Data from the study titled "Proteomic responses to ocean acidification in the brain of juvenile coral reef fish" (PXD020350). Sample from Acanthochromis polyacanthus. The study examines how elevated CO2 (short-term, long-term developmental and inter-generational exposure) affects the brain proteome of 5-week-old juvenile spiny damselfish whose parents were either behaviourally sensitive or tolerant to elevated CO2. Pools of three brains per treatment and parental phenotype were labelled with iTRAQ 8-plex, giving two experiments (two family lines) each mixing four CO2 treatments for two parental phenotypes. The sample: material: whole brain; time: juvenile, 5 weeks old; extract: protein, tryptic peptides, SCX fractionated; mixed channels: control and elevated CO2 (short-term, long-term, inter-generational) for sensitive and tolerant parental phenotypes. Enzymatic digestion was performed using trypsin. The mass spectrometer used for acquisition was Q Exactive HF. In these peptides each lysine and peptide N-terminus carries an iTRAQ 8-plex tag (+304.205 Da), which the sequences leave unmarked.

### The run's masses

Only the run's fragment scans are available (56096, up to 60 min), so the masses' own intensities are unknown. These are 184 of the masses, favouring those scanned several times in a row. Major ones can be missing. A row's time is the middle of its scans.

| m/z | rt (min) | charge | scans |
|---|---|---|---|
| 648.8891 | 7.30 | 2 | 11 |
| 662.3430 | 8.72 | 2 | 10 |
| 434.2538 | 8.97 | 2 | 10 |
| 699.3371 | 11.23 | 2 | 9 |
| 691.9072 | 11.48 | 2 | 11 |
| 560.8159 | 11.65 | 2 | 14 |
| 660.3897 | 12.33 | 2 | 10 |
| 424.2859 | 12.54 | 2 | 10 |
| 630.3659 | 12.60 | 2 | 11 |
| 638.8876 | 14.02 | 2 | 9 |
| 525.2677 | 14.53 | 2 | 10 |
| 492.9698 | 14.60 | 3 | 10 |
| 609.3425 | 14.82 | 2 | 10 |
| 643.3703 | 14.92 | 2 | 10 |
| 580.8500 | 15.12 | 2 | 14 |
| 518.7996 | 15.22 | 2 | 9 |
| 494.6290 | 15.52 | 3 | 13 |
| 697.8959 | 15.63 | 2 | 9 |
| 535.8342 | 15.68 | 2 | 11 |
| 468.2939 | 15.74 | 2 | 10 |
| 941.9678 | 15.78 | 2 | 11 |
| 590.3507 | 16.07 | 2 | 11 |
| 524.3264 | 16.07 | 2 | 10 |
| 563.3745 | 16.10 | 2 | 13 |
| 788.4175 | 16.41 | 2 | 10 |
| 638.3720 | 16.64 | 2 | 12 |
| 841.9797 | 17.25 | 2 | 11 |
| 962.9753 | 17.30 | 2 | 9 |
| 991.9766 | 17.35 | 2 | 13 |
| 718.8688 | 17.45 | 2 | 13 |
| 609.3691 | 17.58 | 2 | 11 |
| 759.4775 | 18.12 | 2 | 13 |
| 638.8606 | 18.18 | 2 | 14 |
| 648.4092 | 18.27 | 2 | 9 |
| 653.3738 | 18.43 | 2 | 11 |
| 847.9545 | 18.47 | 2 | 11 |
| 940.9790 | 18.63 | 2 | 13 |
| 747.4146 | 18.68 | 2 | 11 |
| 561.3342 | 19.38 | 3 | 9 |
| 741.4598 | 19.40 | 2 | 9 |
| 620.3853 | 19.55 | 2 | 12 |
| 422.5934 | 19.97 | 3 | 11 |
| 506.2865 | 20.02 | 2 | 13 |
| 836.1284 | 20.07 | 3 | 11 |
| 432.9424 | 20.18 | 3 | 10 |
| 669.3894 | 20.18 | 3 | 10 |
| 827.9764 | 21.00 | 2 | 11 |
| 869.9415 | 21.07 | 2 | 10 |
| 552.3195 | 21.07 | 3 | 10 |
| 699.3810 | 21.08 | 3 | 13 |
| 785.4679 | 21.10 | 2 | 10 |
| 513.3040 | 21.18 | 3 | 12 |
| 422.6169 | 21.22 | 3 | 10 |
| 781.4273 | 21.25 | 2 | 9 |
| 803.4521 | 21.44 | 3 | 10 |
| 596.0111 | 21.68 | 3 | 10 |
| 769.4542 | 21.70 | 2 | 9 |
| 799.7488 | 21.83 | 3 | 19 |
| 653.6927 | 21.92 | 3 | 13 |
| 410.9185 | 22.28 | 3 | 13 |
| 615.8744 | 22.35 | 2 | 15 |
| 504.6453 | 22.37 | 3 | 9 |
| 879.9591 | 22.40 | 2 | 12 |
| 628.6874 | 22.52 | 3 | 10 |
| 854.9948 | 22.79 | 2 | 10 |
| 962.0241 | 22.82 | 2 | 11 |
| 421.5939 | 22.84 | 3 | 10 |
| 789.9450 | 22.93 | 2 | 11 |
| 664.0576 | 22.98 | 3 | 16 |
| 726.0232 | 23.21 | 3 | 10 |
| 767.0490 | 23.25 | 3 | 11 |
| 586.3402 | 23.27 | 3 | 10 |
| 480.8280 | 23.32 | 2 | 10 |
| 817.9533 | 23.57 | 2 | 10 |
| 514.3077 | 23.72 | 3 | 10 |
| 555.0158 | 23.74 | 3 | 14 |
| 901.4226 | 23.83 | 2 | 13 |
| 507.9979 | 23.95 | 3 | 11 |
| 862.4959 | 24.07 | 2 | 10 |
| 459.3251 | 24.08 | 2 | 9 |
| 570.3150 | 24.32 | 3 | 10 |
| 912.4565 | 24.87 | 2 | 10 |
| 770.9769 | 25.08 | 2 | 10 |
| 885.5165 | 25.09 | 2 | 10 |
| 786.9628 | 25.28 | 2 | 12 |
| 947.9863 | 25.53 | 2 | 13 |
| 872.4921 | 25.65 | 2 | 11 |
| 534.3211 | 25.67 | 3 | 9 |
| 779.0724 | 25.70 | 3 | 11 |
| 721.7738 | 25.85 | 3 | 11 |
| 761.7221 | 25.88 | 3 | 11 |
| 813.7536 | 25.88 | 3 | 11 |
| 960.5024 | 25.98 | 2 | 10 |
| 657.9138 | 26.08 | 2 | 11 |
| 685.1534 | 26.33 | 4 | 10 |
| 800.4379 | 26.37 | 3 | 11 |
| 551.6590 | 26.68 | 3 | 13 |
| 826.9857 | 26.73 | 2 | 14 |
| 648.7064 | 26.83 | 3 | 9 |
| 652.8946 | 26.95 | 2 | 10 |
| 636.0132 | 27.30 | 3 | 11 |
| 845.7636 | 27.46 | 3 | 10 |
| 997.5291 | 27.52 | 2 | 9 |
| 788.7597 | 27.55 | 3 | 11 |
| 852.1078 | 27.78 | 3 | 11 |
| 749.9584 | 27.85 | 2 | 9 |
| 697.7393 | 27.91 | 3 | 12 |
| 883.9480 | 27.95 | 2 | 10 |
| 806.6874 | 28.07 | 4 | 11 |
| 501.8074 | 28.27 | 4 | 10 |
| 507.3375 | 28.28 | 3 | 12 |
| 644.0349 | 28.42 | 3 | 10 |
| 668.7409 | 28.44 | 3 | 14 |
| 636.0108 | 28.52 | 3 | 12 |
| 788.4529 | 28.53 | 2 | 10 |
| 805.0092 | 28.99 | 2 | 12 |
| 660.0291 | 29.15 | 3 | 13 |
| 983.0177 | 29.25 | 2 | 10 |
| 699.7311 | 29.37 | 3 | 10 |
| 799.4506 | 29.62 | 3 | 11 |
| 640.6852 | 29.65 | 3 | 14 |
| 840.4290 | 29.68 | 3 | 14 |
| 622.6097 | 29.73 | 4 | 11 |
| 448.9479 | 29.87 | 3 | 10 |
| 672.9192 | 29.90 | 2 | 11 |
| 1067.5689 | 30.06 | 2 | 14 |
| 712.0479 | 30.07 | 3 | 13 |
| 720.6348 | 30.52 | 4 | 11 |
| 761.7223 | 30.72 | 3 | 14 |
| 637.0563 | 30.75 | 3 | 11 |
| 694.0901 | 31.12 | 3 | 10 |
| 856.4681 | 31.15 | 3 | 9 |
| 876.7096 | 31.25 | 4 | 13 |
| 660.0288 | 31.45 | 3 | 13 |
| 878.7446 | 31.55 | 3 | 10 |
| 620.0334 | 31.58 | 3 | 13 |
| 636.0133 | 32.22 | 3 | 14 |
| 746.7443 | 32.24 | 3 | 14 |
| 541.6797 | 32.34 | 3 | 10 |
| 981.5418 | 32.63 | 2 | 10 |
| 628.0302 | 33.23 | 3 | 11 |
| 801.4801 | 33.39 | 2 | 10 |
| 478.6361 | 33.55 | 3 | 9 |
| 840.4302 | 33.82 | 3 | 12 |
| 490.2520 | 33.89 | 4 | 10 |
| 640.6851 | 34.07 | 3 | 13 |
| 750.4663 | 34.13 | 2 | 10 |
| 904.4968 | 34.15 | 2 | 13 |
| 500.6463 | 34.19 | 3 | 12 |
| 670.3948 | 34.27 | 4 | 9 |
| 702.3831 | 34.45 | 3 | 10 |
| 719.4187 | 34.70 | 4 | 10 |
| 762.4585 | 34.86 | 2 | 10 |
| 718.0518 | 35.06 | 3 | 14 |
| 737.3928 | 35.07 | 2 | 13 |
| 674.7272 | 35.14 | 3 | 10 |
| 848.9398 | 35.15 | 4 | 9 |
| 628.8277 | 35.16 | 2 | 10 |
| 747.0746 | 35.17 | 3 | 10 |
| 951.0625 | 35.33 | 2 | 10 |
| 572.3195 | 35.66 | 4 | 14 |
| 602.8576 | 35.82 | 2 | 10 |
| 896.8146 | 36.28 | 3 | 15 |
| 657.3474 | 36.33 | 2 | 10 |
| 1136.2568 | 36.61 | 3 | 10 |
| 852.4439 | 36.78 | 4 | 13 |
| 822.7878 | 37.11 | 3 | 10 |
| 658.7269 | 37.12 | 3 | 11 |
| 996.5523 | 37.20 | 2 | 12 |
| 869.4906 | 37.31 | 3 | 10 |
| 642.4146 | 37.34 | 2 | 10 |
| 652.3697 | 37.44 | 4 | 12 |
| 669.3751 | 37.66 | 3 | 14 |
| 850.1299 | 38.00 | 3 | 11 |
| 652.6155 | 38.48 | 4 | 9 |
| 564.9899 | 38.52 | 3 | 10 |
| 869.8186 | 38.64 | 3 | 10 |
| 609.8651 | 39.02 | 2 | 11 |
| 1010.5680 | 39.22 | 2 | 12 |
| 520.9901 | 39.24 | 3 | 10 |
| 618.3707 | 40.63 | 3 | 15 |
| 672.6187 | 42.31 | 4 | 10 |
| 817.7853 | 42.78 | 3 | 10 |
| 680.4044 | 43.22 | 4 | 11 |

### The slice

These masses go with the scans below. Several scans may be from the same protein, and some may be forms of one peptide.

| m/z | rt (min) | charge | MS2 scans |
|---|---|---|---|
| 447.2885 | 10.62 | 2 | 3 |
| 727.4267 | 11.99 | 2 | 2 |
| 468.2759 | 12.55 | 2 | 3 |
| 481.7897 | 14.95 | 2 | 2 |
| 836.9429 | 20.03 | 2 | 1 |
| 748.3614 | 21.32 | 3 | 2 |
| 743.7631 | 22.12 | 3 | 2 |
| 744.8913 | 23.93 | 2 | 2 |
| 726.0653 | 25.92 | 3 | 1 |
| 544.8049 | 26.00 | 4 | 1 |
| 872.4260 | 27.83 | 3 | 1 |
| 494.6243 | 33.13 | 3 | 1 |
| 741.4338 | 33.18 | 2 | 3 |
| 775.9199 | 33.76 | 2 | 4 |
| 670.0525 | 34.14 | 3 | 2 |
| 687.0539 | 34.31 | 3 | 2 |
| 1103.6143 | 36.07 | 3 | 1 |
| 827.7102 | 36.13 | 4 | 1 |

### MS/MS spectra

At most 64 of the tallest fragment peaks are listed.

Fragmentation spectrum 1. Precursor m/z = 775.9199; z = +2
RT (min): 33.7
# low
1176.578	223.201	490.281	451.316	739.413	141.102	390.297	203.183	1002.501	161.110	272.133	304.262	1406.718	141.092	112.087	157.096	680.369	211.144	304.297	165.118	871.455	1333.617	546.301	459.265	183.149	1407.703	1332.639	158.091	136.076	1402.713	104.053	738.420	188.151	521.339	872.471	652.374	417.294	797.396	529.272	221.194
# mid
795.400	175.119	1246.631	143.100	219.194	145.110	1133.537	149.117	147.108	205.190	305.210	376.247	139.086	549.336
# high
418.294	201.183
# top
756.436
Likeliest peptide: LMMDPLSGLNR, near certain, 99%
Source protein: Synaptotagmin binding, cytoplasmic RNA interacting protein (A0A3Q1FCI5)
Annotation: y1+ (175.119), y4+ (459.265), y5+ (546.301), y7+ (756.436), y8+ (871.455), y9+ (1002.501), y10+ (1133.537), b1+ (418.294), b2+ (549.336), b3+ (680.369), b4+ (795.400), y1-NH3+ (158.091), y2-NH3+ (272.133), y5-NH3+ (529.272), y7-H2O+ (738.420), y7-NH3+ (739.413), a1+ (390.297), a2+ (521.339), a3+ (652.374), int PL-CO (183.149), int PL (211.144), immonium M (104.053), immonium R-NH3 (112.087), whole tag (305.210)

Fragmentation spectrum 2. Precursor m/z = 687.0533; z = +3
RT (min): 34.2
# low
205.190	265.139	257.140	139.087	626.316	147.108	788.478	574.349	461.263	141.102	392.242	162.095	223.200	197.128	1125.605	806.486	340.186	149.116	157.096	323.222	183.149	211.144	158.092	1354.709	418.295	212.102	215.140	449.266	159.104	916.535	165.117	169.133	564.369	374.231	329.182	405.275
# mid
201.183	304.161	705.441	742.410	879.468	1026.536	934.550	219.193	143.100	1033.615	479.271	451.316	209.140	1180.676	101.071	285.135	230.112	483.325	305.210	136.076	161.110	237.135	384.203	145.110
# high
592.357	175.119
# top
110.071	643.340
Likeliest peptide: SSIITQVFHVPLEER, near certain, 99%
Source protein: Vigilin (A0A3Q1EXW4)
Annotation: y1+ (175.119), y2+ (304.161), y5+ (643.340), y6+ (742.410), y7+ (879.468), y8+ (1026.536), y9+ (1125.605), y11+ (1354.709), b1+ (392.242), b2+ (479.271), b3+ (592.357), b4+ (705.441), b5+ (806.486), b6+ (934.550), b7+ (1033.615), b8+ (1180.676), y1-NH3+ (158.092), y5-NH3+ (626.316), b2-H2O+ (461.263), b3-H2O+ (574.349), b5-H2O+ (788.478), b6-H2O+ (916.535), a3+ (564.369), int VP-CO (169.133), int PL-CO (183.149), int VP (197.128), int HV-CO (209.140), int PL (211.144), int TQ-H2O (212.102), int IT (215.140), int TQ (230.112), int HV (237.135), int FH-CO (257.140), int FH (285.135), int TQV (329.182), int PLE (340.186), int VFH (384.203), immonium Q (101.071), immonium H (110.071), whole tag (305.210)

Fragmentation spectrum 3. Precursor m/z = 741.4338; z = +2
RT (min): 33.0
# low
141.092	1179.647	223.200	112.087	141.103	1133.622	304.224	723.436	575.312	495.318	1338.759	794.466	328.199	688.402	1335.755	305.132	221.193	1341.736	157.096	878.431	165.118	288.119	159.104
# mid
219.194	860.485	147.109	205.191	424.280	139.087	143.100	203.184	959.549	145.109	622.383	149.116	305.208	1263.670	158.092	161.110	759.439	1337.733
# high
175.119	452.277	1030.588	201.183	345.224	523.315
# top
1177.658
Likeliest peptide: FAVTALTEGLR, near certain, 99%
Source protein: Dehydrogenase/reductase SDR family member 11-like (A0A3Q1ECY9)
Annotation: y1+ (175.119), y3+ (345.224), y5+ (575.312), y6+ (688.402), y7+ (759.439), y8+ (860.485), y9+ (959.549), y10+ (1030.588), b1+ (452.277), b2+ (523.315), b3+ (622.383), b4+ (723.436), b5+ (794.466), y1-NH3+ (158.092), y3-NH3+ (328.199), a1+ (424.280), a2+ (495.318), int TEG (288.119), immonium R-NH3 (112.087)

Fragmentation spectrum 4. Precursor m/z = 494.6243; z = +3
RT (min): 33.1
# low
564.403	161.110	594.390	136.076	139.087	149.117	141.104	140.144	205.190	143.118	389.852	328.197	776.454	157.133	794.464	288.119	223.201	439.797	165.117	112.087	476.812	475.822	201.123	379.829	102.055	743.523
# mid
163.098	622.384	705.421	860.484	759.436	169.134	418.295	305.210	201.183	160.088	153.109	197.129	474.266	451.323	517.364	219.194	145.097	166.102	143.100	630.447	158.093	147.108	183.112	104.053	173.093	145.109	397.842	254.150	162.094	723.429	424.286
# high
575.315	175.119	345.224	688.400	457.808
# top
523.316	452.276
The same neutral mass as scan 3, at another charge and at about the same time. The peaks in common include scan 3's b4+, b5+, y1+, y3+, y5+, y6+, y7+ and y8+.
Likeliest peptide: FAVTALTEGLR, near certain, 99%
Source protein: Dehydrogenase/reductase SDR family member 11-like (A0A3Q1ECY9)
Annotation: y1+ (175.119), y3+ (345.224), y4+ (474.266), y5+ (575.315), y6+ (688.400), y7+ (759.436), y8+ (860.484), b1+ (452.276), b2+ (523.316), b3+ (622.384), b4+ (723.429), b5+ (794.464), y1-NH3+ (158.093), y3-NH3+ (328.197), b4-H2O+ (705.421), b5-H2O+ (776.454), a1+ (424.286), a3+ (594.390), int TA-CO (145.097), int TA (173.093), int VT-H2O (183.112), int VT (201.123), int TEG (288.119), immonium E (102.055), immonium R-NH3 (112.087), whole tag (305.210)

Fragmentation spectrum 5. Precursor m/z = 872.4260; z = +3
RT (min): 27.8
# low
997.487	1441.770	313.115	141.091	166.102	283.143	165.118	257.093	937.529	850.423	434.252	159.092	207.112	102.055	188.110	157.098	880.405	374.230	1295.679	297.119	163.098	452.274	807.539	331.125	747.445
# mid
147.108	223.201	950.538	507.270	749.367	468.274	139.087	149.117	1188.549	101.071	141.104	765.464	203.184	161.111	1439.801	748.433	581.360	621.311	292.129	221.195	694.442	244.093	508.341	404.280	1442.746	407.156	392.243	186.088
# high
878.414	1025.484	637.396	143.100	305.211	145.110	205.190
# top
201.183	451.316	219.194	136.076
Likeliest peptide: SDNQEFYQDSFGQQWK, near certain, 99%
Source protein: Synaptotagmin binding, cytoplasmic RNA interacting protein (A0A3Q1FCI5)
Annotation: y1+ (451.316), y2+ (637.396), y3+ (765.464), y5+ (950.538), b1+ (392.243), b2+ (507.270), b3+ (621.311), b4+ (749.367), b5+ (878.414), b6+ (1025.484), b7+ (1188.549), y3-H2O+ (747.445), y3-NH3+ (748.433), a5+ (850.423), a6+ (997.487), int SFG (292.129), int QDS-H2O (313.115), int QDS (331.125), int YQD (407.156), immonium Q (101.071), immonium E (102.055), immonium Y (136.076), immonium W (159.092), whole tag (305.211)

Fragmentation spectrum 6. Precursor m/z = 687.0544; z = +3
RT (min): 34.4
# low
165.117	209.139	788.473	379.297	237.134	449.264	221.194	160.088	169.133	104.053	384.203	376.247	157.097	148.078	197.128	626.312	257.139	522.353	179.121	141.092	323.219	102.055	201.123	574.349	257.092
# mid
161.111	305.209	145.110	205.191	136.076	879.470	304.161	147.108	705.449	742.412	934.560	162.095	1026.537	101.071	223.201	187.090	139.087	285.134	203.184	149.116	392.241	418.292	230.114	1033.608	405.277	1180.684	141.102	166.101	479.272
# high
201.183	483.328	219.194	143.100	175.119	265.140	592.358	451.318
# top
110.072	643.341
Same precursor as scan 2 and at about the same time. Recurring here: scan 2's b7+, b8+, y1+, y2+, y5+, y6+, y7+ and y8+.
Likeliest peptide: SSIITQVFHVPLEER, near certain, 99%
Source protein: Vigilin (A0A3Q1EXW4)
Annotation: y1+ (175.119), y2+ (304.161), y5+ (643.341), y6+ (742.412), y7+ (879.470), y8+ (1026.537), b1+ (392.241), b2+ (479.272), b3+ (592.358), b4+ (705.449), b6+ (934.560), b7+ (1033.608), b8+ (1180.684), y4-NH3++ (265.140), y5-NH3+ (626.312), b3-H2O+ (574.349), b5-H2O+ (788.473), int VFH (384.203), immonium Q (101.071), immonium E (102.055), immonium H (110.072)

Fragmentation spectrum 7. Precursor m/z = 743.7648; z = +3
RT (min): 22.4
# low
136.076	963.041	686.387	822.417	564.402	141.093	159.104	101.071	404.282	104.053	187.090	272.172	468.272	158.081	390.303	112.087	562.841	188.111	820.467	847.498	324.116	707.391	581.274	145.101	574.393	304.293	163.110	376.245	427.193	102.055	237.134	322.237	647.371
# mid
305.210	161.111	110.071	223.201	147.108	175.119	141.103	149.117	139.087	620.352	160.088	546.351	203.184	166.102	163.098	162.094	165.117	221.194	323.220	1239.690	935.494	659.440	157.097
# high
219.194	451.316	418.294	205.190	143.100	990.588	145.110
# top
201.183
Likeliest peptide: IQIPRPDDPSNQIK, near certain, 99%
Source protein: Vigilin (A0A3Q1EXW4)
Annotation: y1+ (451.316), y2+ (564.402), y6+ (990.588), b1+ (418.294), b2+ (546.351), b3+ (659.440), b7++ (562.841), b8+ (1239.690), b8++ (620.352), a1+ (390.303), immonium Q (101.071), immonium R-NH3 (112.087), whole tag (305.210)

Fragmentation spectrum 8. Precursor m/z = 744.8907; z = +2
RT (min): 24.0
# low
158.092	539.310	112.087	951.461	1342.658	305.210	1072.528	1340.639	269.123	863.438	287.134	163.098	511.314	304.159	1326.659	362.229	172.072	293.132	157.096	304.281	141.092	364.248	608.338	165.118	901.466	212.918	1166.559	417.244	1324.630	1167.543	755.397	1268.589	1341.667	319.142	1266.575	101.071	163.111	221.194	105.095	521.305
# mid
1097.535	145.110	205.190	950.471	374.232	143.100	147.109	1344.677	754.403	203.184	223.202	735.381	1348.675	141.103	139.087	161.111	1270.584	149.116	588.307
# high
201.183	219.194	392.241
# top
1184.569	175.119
Likeliest peptide: SFSQFGNLER, near certain, 99%
Source protein: Synaptotagmin binding, cytoplasmic RNA interacting protein (A0A3Q1FCI5)
Annotation: y1+ (175.119), y2+ (304.159), y3+ (417.244), y5+ (588.307), y6+ (735.381), y7+ (863.438), y8+ (950.471), y9+ (1097.535), b1+ (392.241), b2+ (539.310), b4+ (754.403), b5+ (901.466), b7+ (1072.528), y1-NH3+ (158.092), y2-NH3+ (287.134), b2-H2O+ (521.305), b3-H2O+ (608.338), a1+ (364.248), a2+ (511.314), immonium Q (101.071), immonium R-NH3 (112.087), whole tag (305.210)

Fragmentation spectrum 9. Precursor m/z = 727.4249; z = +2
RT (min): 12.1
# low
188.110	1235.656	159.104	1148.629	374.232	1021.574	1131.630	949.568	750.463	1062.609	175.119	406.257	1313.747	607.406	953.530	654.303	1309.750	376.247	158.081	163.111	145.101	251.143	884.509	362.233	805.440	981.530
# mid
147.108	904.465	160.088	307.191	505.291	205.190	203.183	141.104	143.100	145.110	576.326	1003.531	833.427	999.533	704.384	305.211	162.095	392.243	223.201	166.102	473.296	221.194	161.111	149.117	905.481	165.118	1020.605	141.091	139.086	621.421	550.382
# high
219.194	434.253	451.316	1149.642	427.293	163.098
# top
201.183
Likeliest peptide: EAAQEAVK, near certain, 99%
Source protein: Synaptotagmin binding, cytoplasmic RNA interacting protein (A0A3Q1FCI5)
Annotation: y1+ (451.316), y2+ (550.382), y3+ (621.421), y4+ (750.463), b1+ (434.253), b2+ (505.291), b3+ (576.326), b4+ (704.384), b5+ (833.427), b6+ (904.465), b7+ (1003.531), a1+ (406.257), whole tag (305.211)

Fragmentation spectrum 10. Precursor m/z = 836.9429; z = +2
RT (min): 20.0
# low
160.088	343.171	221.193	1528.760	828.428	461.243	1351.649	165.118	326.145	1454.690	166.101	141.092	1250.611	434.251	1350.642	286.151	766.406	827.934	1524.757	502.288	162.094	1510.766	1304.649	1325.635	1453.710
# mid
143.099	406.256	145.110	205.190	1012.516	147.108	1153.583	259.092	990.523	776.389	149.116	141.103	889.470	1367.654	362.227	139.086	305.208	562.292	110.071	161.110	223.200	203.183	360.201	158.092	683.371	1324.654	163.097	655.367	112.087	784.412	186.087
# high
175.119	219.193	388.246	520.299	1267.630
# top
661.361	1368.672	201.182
Likeliest peptide: TNYTLDVTTGQR, near certain, 99%
Source protein: Synaptotagmin binding, cytoplasmic RNA interacting protein (A0A3Q1FCI5)
Annotation: y1+ (175.119), y3+ (360.201), y4+ (461.243), y5+ (562.292), y6+ (661.361), y7+ (776.389), y8+ (889.470), y9+ (990.523), y10+ (1153.583), y11+ (1267.630), b1+ (406.256), b2+ (520.299), b3+ (683.371), b4+ (784.412), b6+ (1012.516), y1-NH3+ (158.092), y2-NH3+ (286.151), y3-NH3+ (343.171), y11-NH3+ (1250.611), b2-H2O+ (502.288), b4-H2O+ (766.406), a3+ (655.367), precursor-H2O++ (827.934), precursor-NH3++ (828.428), int GQ (186.087), immonium R-NH3 (112.087)

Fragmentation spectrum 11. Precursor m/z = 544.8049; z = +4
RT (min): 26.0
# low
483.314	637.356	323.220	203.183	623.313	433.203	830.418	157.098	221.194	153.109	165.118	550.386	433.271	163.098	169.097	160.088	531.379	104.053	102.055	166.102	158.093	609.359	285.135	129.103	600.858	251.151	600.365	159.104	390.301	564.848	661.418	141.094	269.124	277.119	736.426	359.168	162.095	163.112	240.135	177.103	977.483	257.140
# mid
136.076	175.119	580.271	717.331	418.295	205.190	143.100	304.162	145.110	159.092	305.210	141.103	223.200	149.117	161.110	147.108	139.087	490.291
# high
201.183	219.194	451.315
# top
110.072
Likeliest peptide: LKDYAFIHFEER, near certain, 99%
Source protein: Synaptotagmin binding, cytoplasmic RNA interacting protein (A0A3Q1FCI5)
Annotation: y1+ (175.119), y2+ (304.162), y3+ (433.203), y4+ (580.271), y5+ (717.331), y5++ (359.168), y6+ (830.418), y7+ (977.483), b1+ (418.295), b3++ (483.314), b4++ (564.848), b5++ (600.365), y1-NH3+ (158.093), a1+ (390.301), immonium E (102.055), immonium H (110.072), immonium Y (136.076), whole tag (305.210)

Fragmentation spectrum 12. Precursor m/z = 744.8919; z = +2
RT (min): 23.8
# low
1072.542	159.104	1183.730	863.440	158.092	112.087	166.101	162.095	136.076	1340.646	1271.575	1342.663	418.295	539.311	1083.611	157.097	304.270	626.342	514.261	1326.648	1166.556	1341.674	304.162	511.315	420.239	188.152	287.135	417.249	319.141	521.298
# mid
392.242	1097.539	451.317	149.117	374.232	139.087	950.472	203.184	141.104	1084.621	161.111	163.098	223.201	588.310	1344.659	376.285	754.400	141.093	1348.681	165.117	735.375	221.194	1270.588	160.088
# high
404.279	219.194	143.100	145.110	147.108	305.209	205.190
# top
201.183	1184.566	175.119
Same precursor as scan 8 and at about the same time. Shared peaks include that scan's y1+, y2+, y3+, y5+, y6+, y7+, y8+ and y9+.
Likeliest peptide: SFSQFGNLER, near certain, 99%
Source protein: Synaptotagmin binding, cytoplasmic RNA interacting protein (A0A3Q1FCI5)
Annotation: y1+ (175.119), y2+ (304.162), y3+ (417.249), y5+ (588.310), y6+ (735.375), y7+ (863.440), y8+ (950.472), y9+ (1097.539), b1+ (392.242), b2+ (539.311), b3+ (626.342), b4+ (754.400), b7+ (1072.542), y1-NH3+ (158.092), y2-NH3+ (287.135), y4-NH3+ (514.261), b2-H2O+ (521.298), a2+ (511.315), int FGN (319.141), immonium R-NH3 (112.087)

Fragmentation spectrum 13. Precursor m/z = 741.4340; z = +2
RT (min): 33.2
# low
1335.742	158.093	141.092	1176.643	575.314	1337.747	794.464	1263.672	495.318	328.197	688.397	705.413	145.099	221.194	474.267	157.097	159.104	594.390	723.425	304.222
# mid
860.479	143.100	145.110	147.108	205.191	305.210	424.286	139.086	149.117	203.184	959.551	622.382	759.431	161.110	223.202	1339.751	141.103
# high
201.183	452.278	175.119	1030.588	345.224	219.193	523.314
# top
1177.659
The same precursor as scan 3 and at about the same time. Recurring here: that scan's y1+, y3+, y5+, y6+, y7+, y8+, y9+ and y10+.
Likeliest peptide: FAVTALTEGLR, near certain, 99%
Source protein: Dehydrogenase/reductase SDR family member 11-like (A0A3Q1ECY9)
Annotation: y1+ (175.119), y3+ (345.224), y4+ (474.267), y5+ (575.314), y6+ (688.397), y7+ (759.431), y8+ (860.479), y9+ (959.551), y10+ (1030.588), b1+ (452.278), b2+ (523.314), b3+ (622.382), b4+ (723.425), b5+ (794.464), y1-NH3+ (158.093), y3-NH3+ (328.197), b4-H2O+ (705.413), b9-H2O+ (1176.643), a1+ (424.286), a2+ (495.318), a3+ (594.390), whole tag (305.210)

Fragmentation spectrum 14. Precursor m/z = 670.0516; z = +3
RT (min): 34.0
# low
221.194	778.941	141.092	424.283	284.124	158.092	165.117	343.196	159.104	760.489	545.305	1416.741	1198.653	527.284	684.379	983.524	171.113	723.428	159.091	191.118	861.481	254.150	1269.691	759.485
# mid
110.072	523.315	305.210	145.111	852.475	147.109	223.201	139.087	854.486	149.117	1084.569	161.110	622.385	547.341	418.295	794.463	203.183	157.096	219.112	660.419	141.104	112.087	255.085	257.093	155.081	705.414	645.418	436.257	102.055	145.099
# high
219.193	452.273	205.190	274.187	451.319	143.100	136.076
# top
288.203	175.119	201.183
Relative to scan 13, the neutral mass is about 526.28 Da heavier. The peaks in common include scan 13's b1+, b2+, b3+, b4+, b5+ and y1+.
Likeliest peptide: FAVTALTEGLRQELR, near certain, 99%
Source protein: Dehydrogenase/reductase SDR family member 11-like (A0A3Q1ECY9)
Annotation: y1+ (175.119), y2+ (288.203), y4+ (545.305), y7++ (436.257), y14++ (778.941), b1+ (452.273), b2+ (523.315), b3+ (622.385), b4+ (723.428), b5+ (794.463), y1-NH3+ (158.092), y4-H2O+ (527.284), y5-NH3+ (684.379), y7-NH3+ (854.486), y8-NH3+ (983.524), y9-NH3+ (1084.569), b4-H2O+ (705.414), b13-NH3++ (852.475), a1+ (424.283), int AVTA (343.196), immonium E (102.055), immonium R-NH3 (112.087), whole tag (305.210)

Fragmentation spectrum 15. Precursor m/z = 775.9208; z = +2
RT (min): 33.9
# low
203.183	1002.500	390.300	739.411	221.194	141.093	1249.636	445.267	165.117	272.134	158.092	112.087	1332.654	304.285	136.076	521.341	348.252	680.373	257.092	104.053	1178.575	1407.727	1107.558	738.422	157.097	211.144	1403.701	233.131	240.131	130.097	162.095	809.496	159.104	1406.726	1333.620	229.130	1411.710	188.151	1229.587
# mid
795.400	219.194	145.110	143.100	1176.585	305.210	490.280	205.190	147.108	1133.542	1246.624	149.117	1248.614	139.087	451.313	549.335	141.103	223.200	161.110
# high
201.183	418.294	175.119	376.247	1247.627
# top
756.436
The same precursor as scan 1 and at about the same time. Recurring here: scan 1's b1+, b2+, b3+, b4+, y1+, y7+, y9+ and y10+.
Likeliest peptide: LMMDPLSGLNR, near certain, 99%
Source protein: Synaptotagmin binding, cytoplasmic RNA interacting protein (A0A3Q1FCI5)
Annotation: y1+ (175.119), y7+ (756.436), y9+ (1002.500), y10+ (1133.542), b1+ (418.294), b2+ (549.335), b3+ (680.373), b4+ (795.400), y1-NH3+ (158.092), y2-NH3+ (272.134), y7-H2O+ (738.422), y7-NH3+ (739.411), a1+ (390.300), a2+ (521.341), immonium M (104.053), immonium R-NH3 (112.087), whole tag (305.210)

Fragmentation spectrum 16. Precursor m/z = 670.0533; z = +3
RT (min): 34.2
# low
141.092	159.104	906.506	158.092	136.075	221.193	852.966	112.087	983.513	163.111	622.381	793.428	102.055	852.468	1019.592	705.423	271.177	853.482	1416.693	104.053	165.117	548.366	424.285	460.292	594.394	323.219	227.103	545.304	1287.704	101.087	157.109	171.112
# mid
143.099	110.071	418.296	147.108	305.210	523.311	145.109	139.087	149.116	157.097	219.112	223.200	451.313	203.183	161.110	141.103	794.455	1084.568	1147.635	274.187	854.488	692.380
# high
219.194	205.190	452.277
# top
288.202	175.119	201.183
The same precursor as scan 14 and at about the same time. The peaks in common include that scan's b1+, b2+, b3+, b5+, y1+, y2+ and y4+.
Likeliest peptide: FAVTALTEGLRQELR, very likely, 90%
Source protein: Dehydrogenase/reductase SDR family member 11-like (A0A3Q1ECY9)
Annotation: y1+ (175.119), y2+ (288.202), y4+ (545.304), b1+ (452.277), b2+ (523.311), b3+ (622.381), b5+ (794.455), y1-H2O+ (157.109), y1-NH3+ (158.092), y2-NH3+ (271.177), y7-H2O+ (853.482), y7-NH3+ (854.488), y8-NH3+ (983.513), y9-NH3+ (1084.568), b4-H2O+ (705.423), b13-NH3++ (852.468), a1+ (424.285), a3+ (594.394), immonium E (102.055), immonium R-NH3 (112.087), whole tag (305.210), b13-NH3++ iso1 (852.966)

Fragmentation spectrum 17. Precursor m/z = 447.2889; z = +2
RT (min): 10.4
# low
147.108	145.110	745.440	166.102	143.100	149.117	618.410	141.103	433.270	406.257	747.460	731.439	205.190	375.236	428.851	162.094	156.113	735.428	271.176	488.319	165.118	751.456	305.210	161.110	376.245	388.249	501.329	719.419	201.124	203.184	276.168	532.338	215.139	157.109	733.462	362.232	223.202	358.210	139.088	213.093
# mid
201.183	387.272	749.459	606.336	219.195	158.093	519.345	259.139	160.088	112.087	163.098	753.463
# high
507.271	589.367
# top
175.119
Likeliest peptide: unassigned

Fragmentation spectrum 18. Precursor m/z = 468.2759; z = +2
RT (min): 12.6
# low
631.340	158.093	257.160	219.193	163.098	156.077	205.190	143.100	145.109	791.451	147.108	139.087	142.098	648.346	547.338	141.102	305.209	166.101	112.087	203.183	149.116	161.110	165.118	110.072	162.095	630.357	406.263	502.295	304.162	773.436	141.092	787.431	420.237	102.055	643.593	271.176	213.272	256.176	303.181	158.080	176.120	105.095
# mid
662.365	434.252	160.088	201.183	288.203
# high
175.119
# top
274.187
Likeliest peptide: not identified

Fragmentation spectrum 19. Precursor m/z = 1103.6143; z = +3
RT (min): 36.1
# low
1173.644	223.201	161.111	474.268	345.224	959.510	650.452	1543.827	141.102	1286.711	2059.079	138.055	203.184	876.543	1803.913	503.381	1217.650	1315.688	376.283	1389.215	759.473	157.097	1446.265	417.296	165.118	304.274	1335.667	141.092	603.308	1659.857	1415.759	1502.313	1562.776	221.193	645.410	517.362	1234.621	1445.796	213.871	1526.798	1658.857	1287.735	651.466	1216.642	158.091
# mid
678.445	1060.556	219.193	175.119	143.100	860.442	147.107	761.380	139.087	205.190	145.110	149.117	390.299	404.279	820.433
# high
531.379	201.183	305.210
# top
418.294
Likeliest peptide: IIFPTPEDKDQELITVVGTEEAVR picked at isotope +1, near certain, 99%
Source protein: Vigilin (A0A3Q1EXW4)
Annotation: y1+ (175.119), y3+ (345.224), y4+ (474.268), y5+ (603.308), y7+ (761.380), y8+ (860.442), y9+ (959.510), y10+ (1060.556), y11+ (1173.644), y12+ (1286.711), y13+ (1415.759), y14+ (1543.827), y15+ (1658.857), y19++ (1216.642), y21++ (1315.688), y22++ (1389.215), b1+ (418.294), b2+ (531.379), b3+ (678.445), b5+ (876.543), b8+ (1217.650), y1-NH3+ (158.091), y14-NH3+ (1526.798), a1+ (390.299), a2+ (503.381), a3+ (650.452), int VG (157.097), whole tag (305.210), y15+ iso1 (1659.857)

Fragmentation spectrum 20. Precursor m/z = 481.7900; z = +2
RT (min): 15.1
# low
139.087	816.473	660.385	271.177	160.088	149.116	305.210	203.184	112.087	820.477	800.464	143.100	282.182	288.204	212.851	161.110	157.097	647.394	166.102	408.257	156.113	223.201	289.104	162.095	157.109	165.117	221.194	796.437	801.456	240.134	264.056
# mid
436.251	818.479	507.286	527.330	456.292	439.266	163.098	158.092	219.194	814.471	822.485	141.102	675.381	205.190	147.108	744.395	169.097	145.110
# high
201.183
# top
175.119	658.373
Likeliest peptide: unassigned

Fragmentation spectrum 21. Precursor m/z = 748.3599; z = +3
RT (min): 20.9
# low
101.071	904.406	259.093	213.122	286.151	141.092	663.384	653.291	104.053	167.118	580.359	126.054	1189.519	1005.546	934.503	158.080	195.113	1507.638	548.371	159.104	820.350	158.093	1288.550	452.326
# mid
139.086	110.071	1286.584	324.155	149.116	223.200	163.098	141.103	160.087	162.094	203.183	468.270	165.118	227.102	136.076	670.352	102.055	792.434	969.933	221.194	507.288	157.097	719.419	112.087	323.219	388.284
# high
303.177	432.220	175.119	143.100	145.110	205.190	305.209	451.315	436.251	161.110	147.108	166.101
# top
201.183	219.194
Likeliest peptide: MAYMRPPGGSAAAMDEQR, near certain, 99%
Source protein: Vigilin (A0A3Q1EXW4)
Annotation: y1+ (175.119), y2+ (303.177), y3+ (432.220), y7+ (820.350), y12+ (1189.519), y13+ (1286.584), y17++ (904.406), b1+ (436.251), b2+ (507.288), b3+ (670.352), y1-NH3+ (158.093), y2-NH3+ (286.151), immonium Q (101.071), immonium E (102.055), immonium M (104.053), immonium R-NH3 (112.087), immonium Y (136.076), whole tag (305.209)

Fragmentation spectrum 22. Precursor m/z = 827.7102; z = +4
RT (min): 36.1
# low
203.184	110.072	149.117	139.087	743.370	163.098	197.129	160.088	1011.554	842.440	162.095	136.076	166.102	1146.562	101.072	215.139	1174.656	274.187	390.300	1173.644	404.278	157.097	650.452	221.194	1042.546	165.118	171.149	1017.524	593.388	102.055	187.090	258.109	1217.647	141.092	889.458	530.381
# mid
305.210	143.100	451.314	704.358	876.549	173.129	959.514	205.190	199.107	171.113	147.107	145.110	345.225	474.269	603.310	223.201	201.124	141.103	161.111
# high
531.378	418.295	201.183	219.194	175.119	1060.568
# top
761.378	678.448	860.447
Likeliest peptide: IIFPTPEDKDQELITVVGTEEAVR, near certain, 99%
Source protein: Vigilin (A0A3Q1EXW4)
Annotation: y1+ (175.119), y2+ (274.187), y3+ (345.225), y4+ (474.269), y5+ (603.310), y6+ (704.358), y7+ (761.378), y8+ (860.447), y9+ (959.514), y10+ (1060.568), y11+ (1173.644), b1+ (418.295), b2+ (531.378), b3+ (678.448), b5+ (876.549), b12++ (1011.554), y7-H2O+ (743.370), y8-H2O+ (842.440), y10-H2O+ (1042.546), a1+ (390.300), a3+ (650.452), int VG (157.097), int AV (171.113), int TV-CO (173.129), int IT-H2O (197.129), int PT (199.107), int TV (201.124), int IT (215.139), int QE (258.109), int PEDKD (889.458), immonium Q (101.072), immonium E (102.055), whole tag (305.210), y11+ iso1 (1174.656)

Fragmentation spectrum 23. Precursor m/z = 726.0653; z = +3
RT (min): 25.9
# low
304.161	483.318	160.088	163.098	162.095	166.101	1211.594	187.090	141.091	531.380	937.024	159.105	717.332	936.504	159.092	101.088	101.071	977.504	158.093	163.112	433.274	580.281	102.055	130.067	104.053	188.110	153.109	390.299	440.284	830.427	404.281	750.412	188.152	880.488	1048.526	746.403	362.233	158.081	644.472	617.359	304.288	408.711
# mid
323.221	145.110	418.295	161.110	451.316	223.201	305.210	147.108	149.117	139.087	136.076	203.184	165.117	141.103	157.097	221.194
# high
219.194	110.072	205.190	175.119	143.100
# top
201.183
The same neutral mass as scan 11, in a different charge state and at about the same time. The peaks in common include scan 11's b1+, b3++, y1+, y2+, y4+, y5+ and y6+.
Likeliest peptide: LKDYAFIHFEER, very likely, 90%
Source protein: Synaptotagmin binding, cytoplasmic RNA interacting protein (A0A3Q1FCI5)
Annotation: y1+ (175.119), y2+ (304.161), y4+ (580.281), y5+ (717.332), y6+ (830.427), y8+ (1048.526), y9+ (1211.594), b1+ (418.295), b3++ (483.318), b10++ (937.024), y1-NH3+ (158.093), a1+ (390.299), immonium E (102.055), immonium H (110.072), immonium Y (136.076)

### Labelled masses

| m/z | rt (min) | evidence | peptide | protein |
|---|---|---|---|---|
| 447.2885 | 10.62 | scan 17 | unknown | - |
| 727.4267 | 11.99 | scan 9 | EAAQEAVK | Synaptotagmin binding, cytoplasmic RNA interacting protein (A0A3Q1FCI5) |
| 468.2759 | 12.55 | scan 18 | unknown | - |
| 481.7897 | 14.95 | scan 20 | unknown | - |
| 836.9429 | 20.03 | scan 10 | TNYTLDVTTGQR | Synaptotagmin binding, cytoplasmic RNA interacting protein (A0A3Q1FCI5) |
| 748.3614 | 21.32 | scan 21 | MAYMRPPGGSAAAMDEQR | Vigilin (A0A3Q1EXW4) |
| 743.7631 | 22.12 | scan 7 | IQIPRPDDPSNQIK | Vigilin (A0A3Q1EXW4) |
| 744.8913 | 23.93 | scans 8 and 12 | SFSQFGNLER | Synaptotagmin binding, cytoplasmic RNA interacting protein (A0A3Q1FCI5) |
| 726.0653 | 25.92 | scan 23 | LKDYAFIHFEER | Synaptotagmin binding, cytoplasmic RNA interacting protein (A0A3Q1FCI5) |
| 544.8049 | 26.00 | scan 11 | LKDYAFIHFEER | Synaptotagmin binding, cytoplasmic RNA interacting protein (A0A3Q1FCI5) |
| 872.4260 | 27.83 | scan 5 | SDNQEFYQDSFGQQWK | Synaptotagmin binding, cytoplasmic RNA interacting protein (A0A3Q1FCI5) |
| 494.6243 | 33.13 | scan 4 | FAVTALTEGLR | Dehydrogenase/reductase SDR family member 11-like (A0A3Q1ECY9) |
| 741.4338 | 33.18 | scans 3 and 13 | FAVTALTEGLR | Dehydrogenase/reductase SDR family member 11-like (A0A3Q1ECY9) |
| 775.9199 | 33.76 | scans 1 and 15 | LMMDPLSGLNR | Synaptotagmin binding, cytoplasmic RNA interacting protein (A0A3Q1FCI5) |
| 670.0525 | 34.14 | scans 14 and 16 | FAVTALTEGLRQELR | Dehydrogenase/reductase SDR family member 11-like (A0A3Q1ECY9) |
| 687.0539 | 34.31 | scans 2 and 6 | SSIITQVFHVPLEER | Vigilin (A0A3Q1EXW4) |
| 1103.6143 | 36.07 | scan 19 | IIFPTPEDKDQELITVVGTEEAVR picked at isotope +1 | Vigilin (A0A3Q1EXW4) |
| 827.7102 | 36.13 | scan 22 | IIFPTPEDKDQELITVVGTEEAVR | Vigilin (A0A3Q1EXW4) |

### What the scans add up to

- Scans 1, 5, 8, 9, 10, 11, 12, 15 and 23: 6 peptides of Synaptotagmin binding, cytoplasmic RNA interacting protein (A0A3Q1FCI5). These scans cover residues 136-147, 198-208, 219-226, 362-371, 375-386 and 619-634 of its 634 residues.
- Scans 2, 6, 7, 19, 21 and 22: 4 peptides of Vigilin (A0A3Q1EXW4). These scans cover residues 76-90, 187-200, 764-787 and 1208-1225 of its 1273 residues.
- Scans 3, 4, 13, 14 and 16: 2 peptides of Dehydrogenase/reductase SDR family member 11-like (A0A3Q1ECY9). These scans cover residues 82-96 of its 173 residues.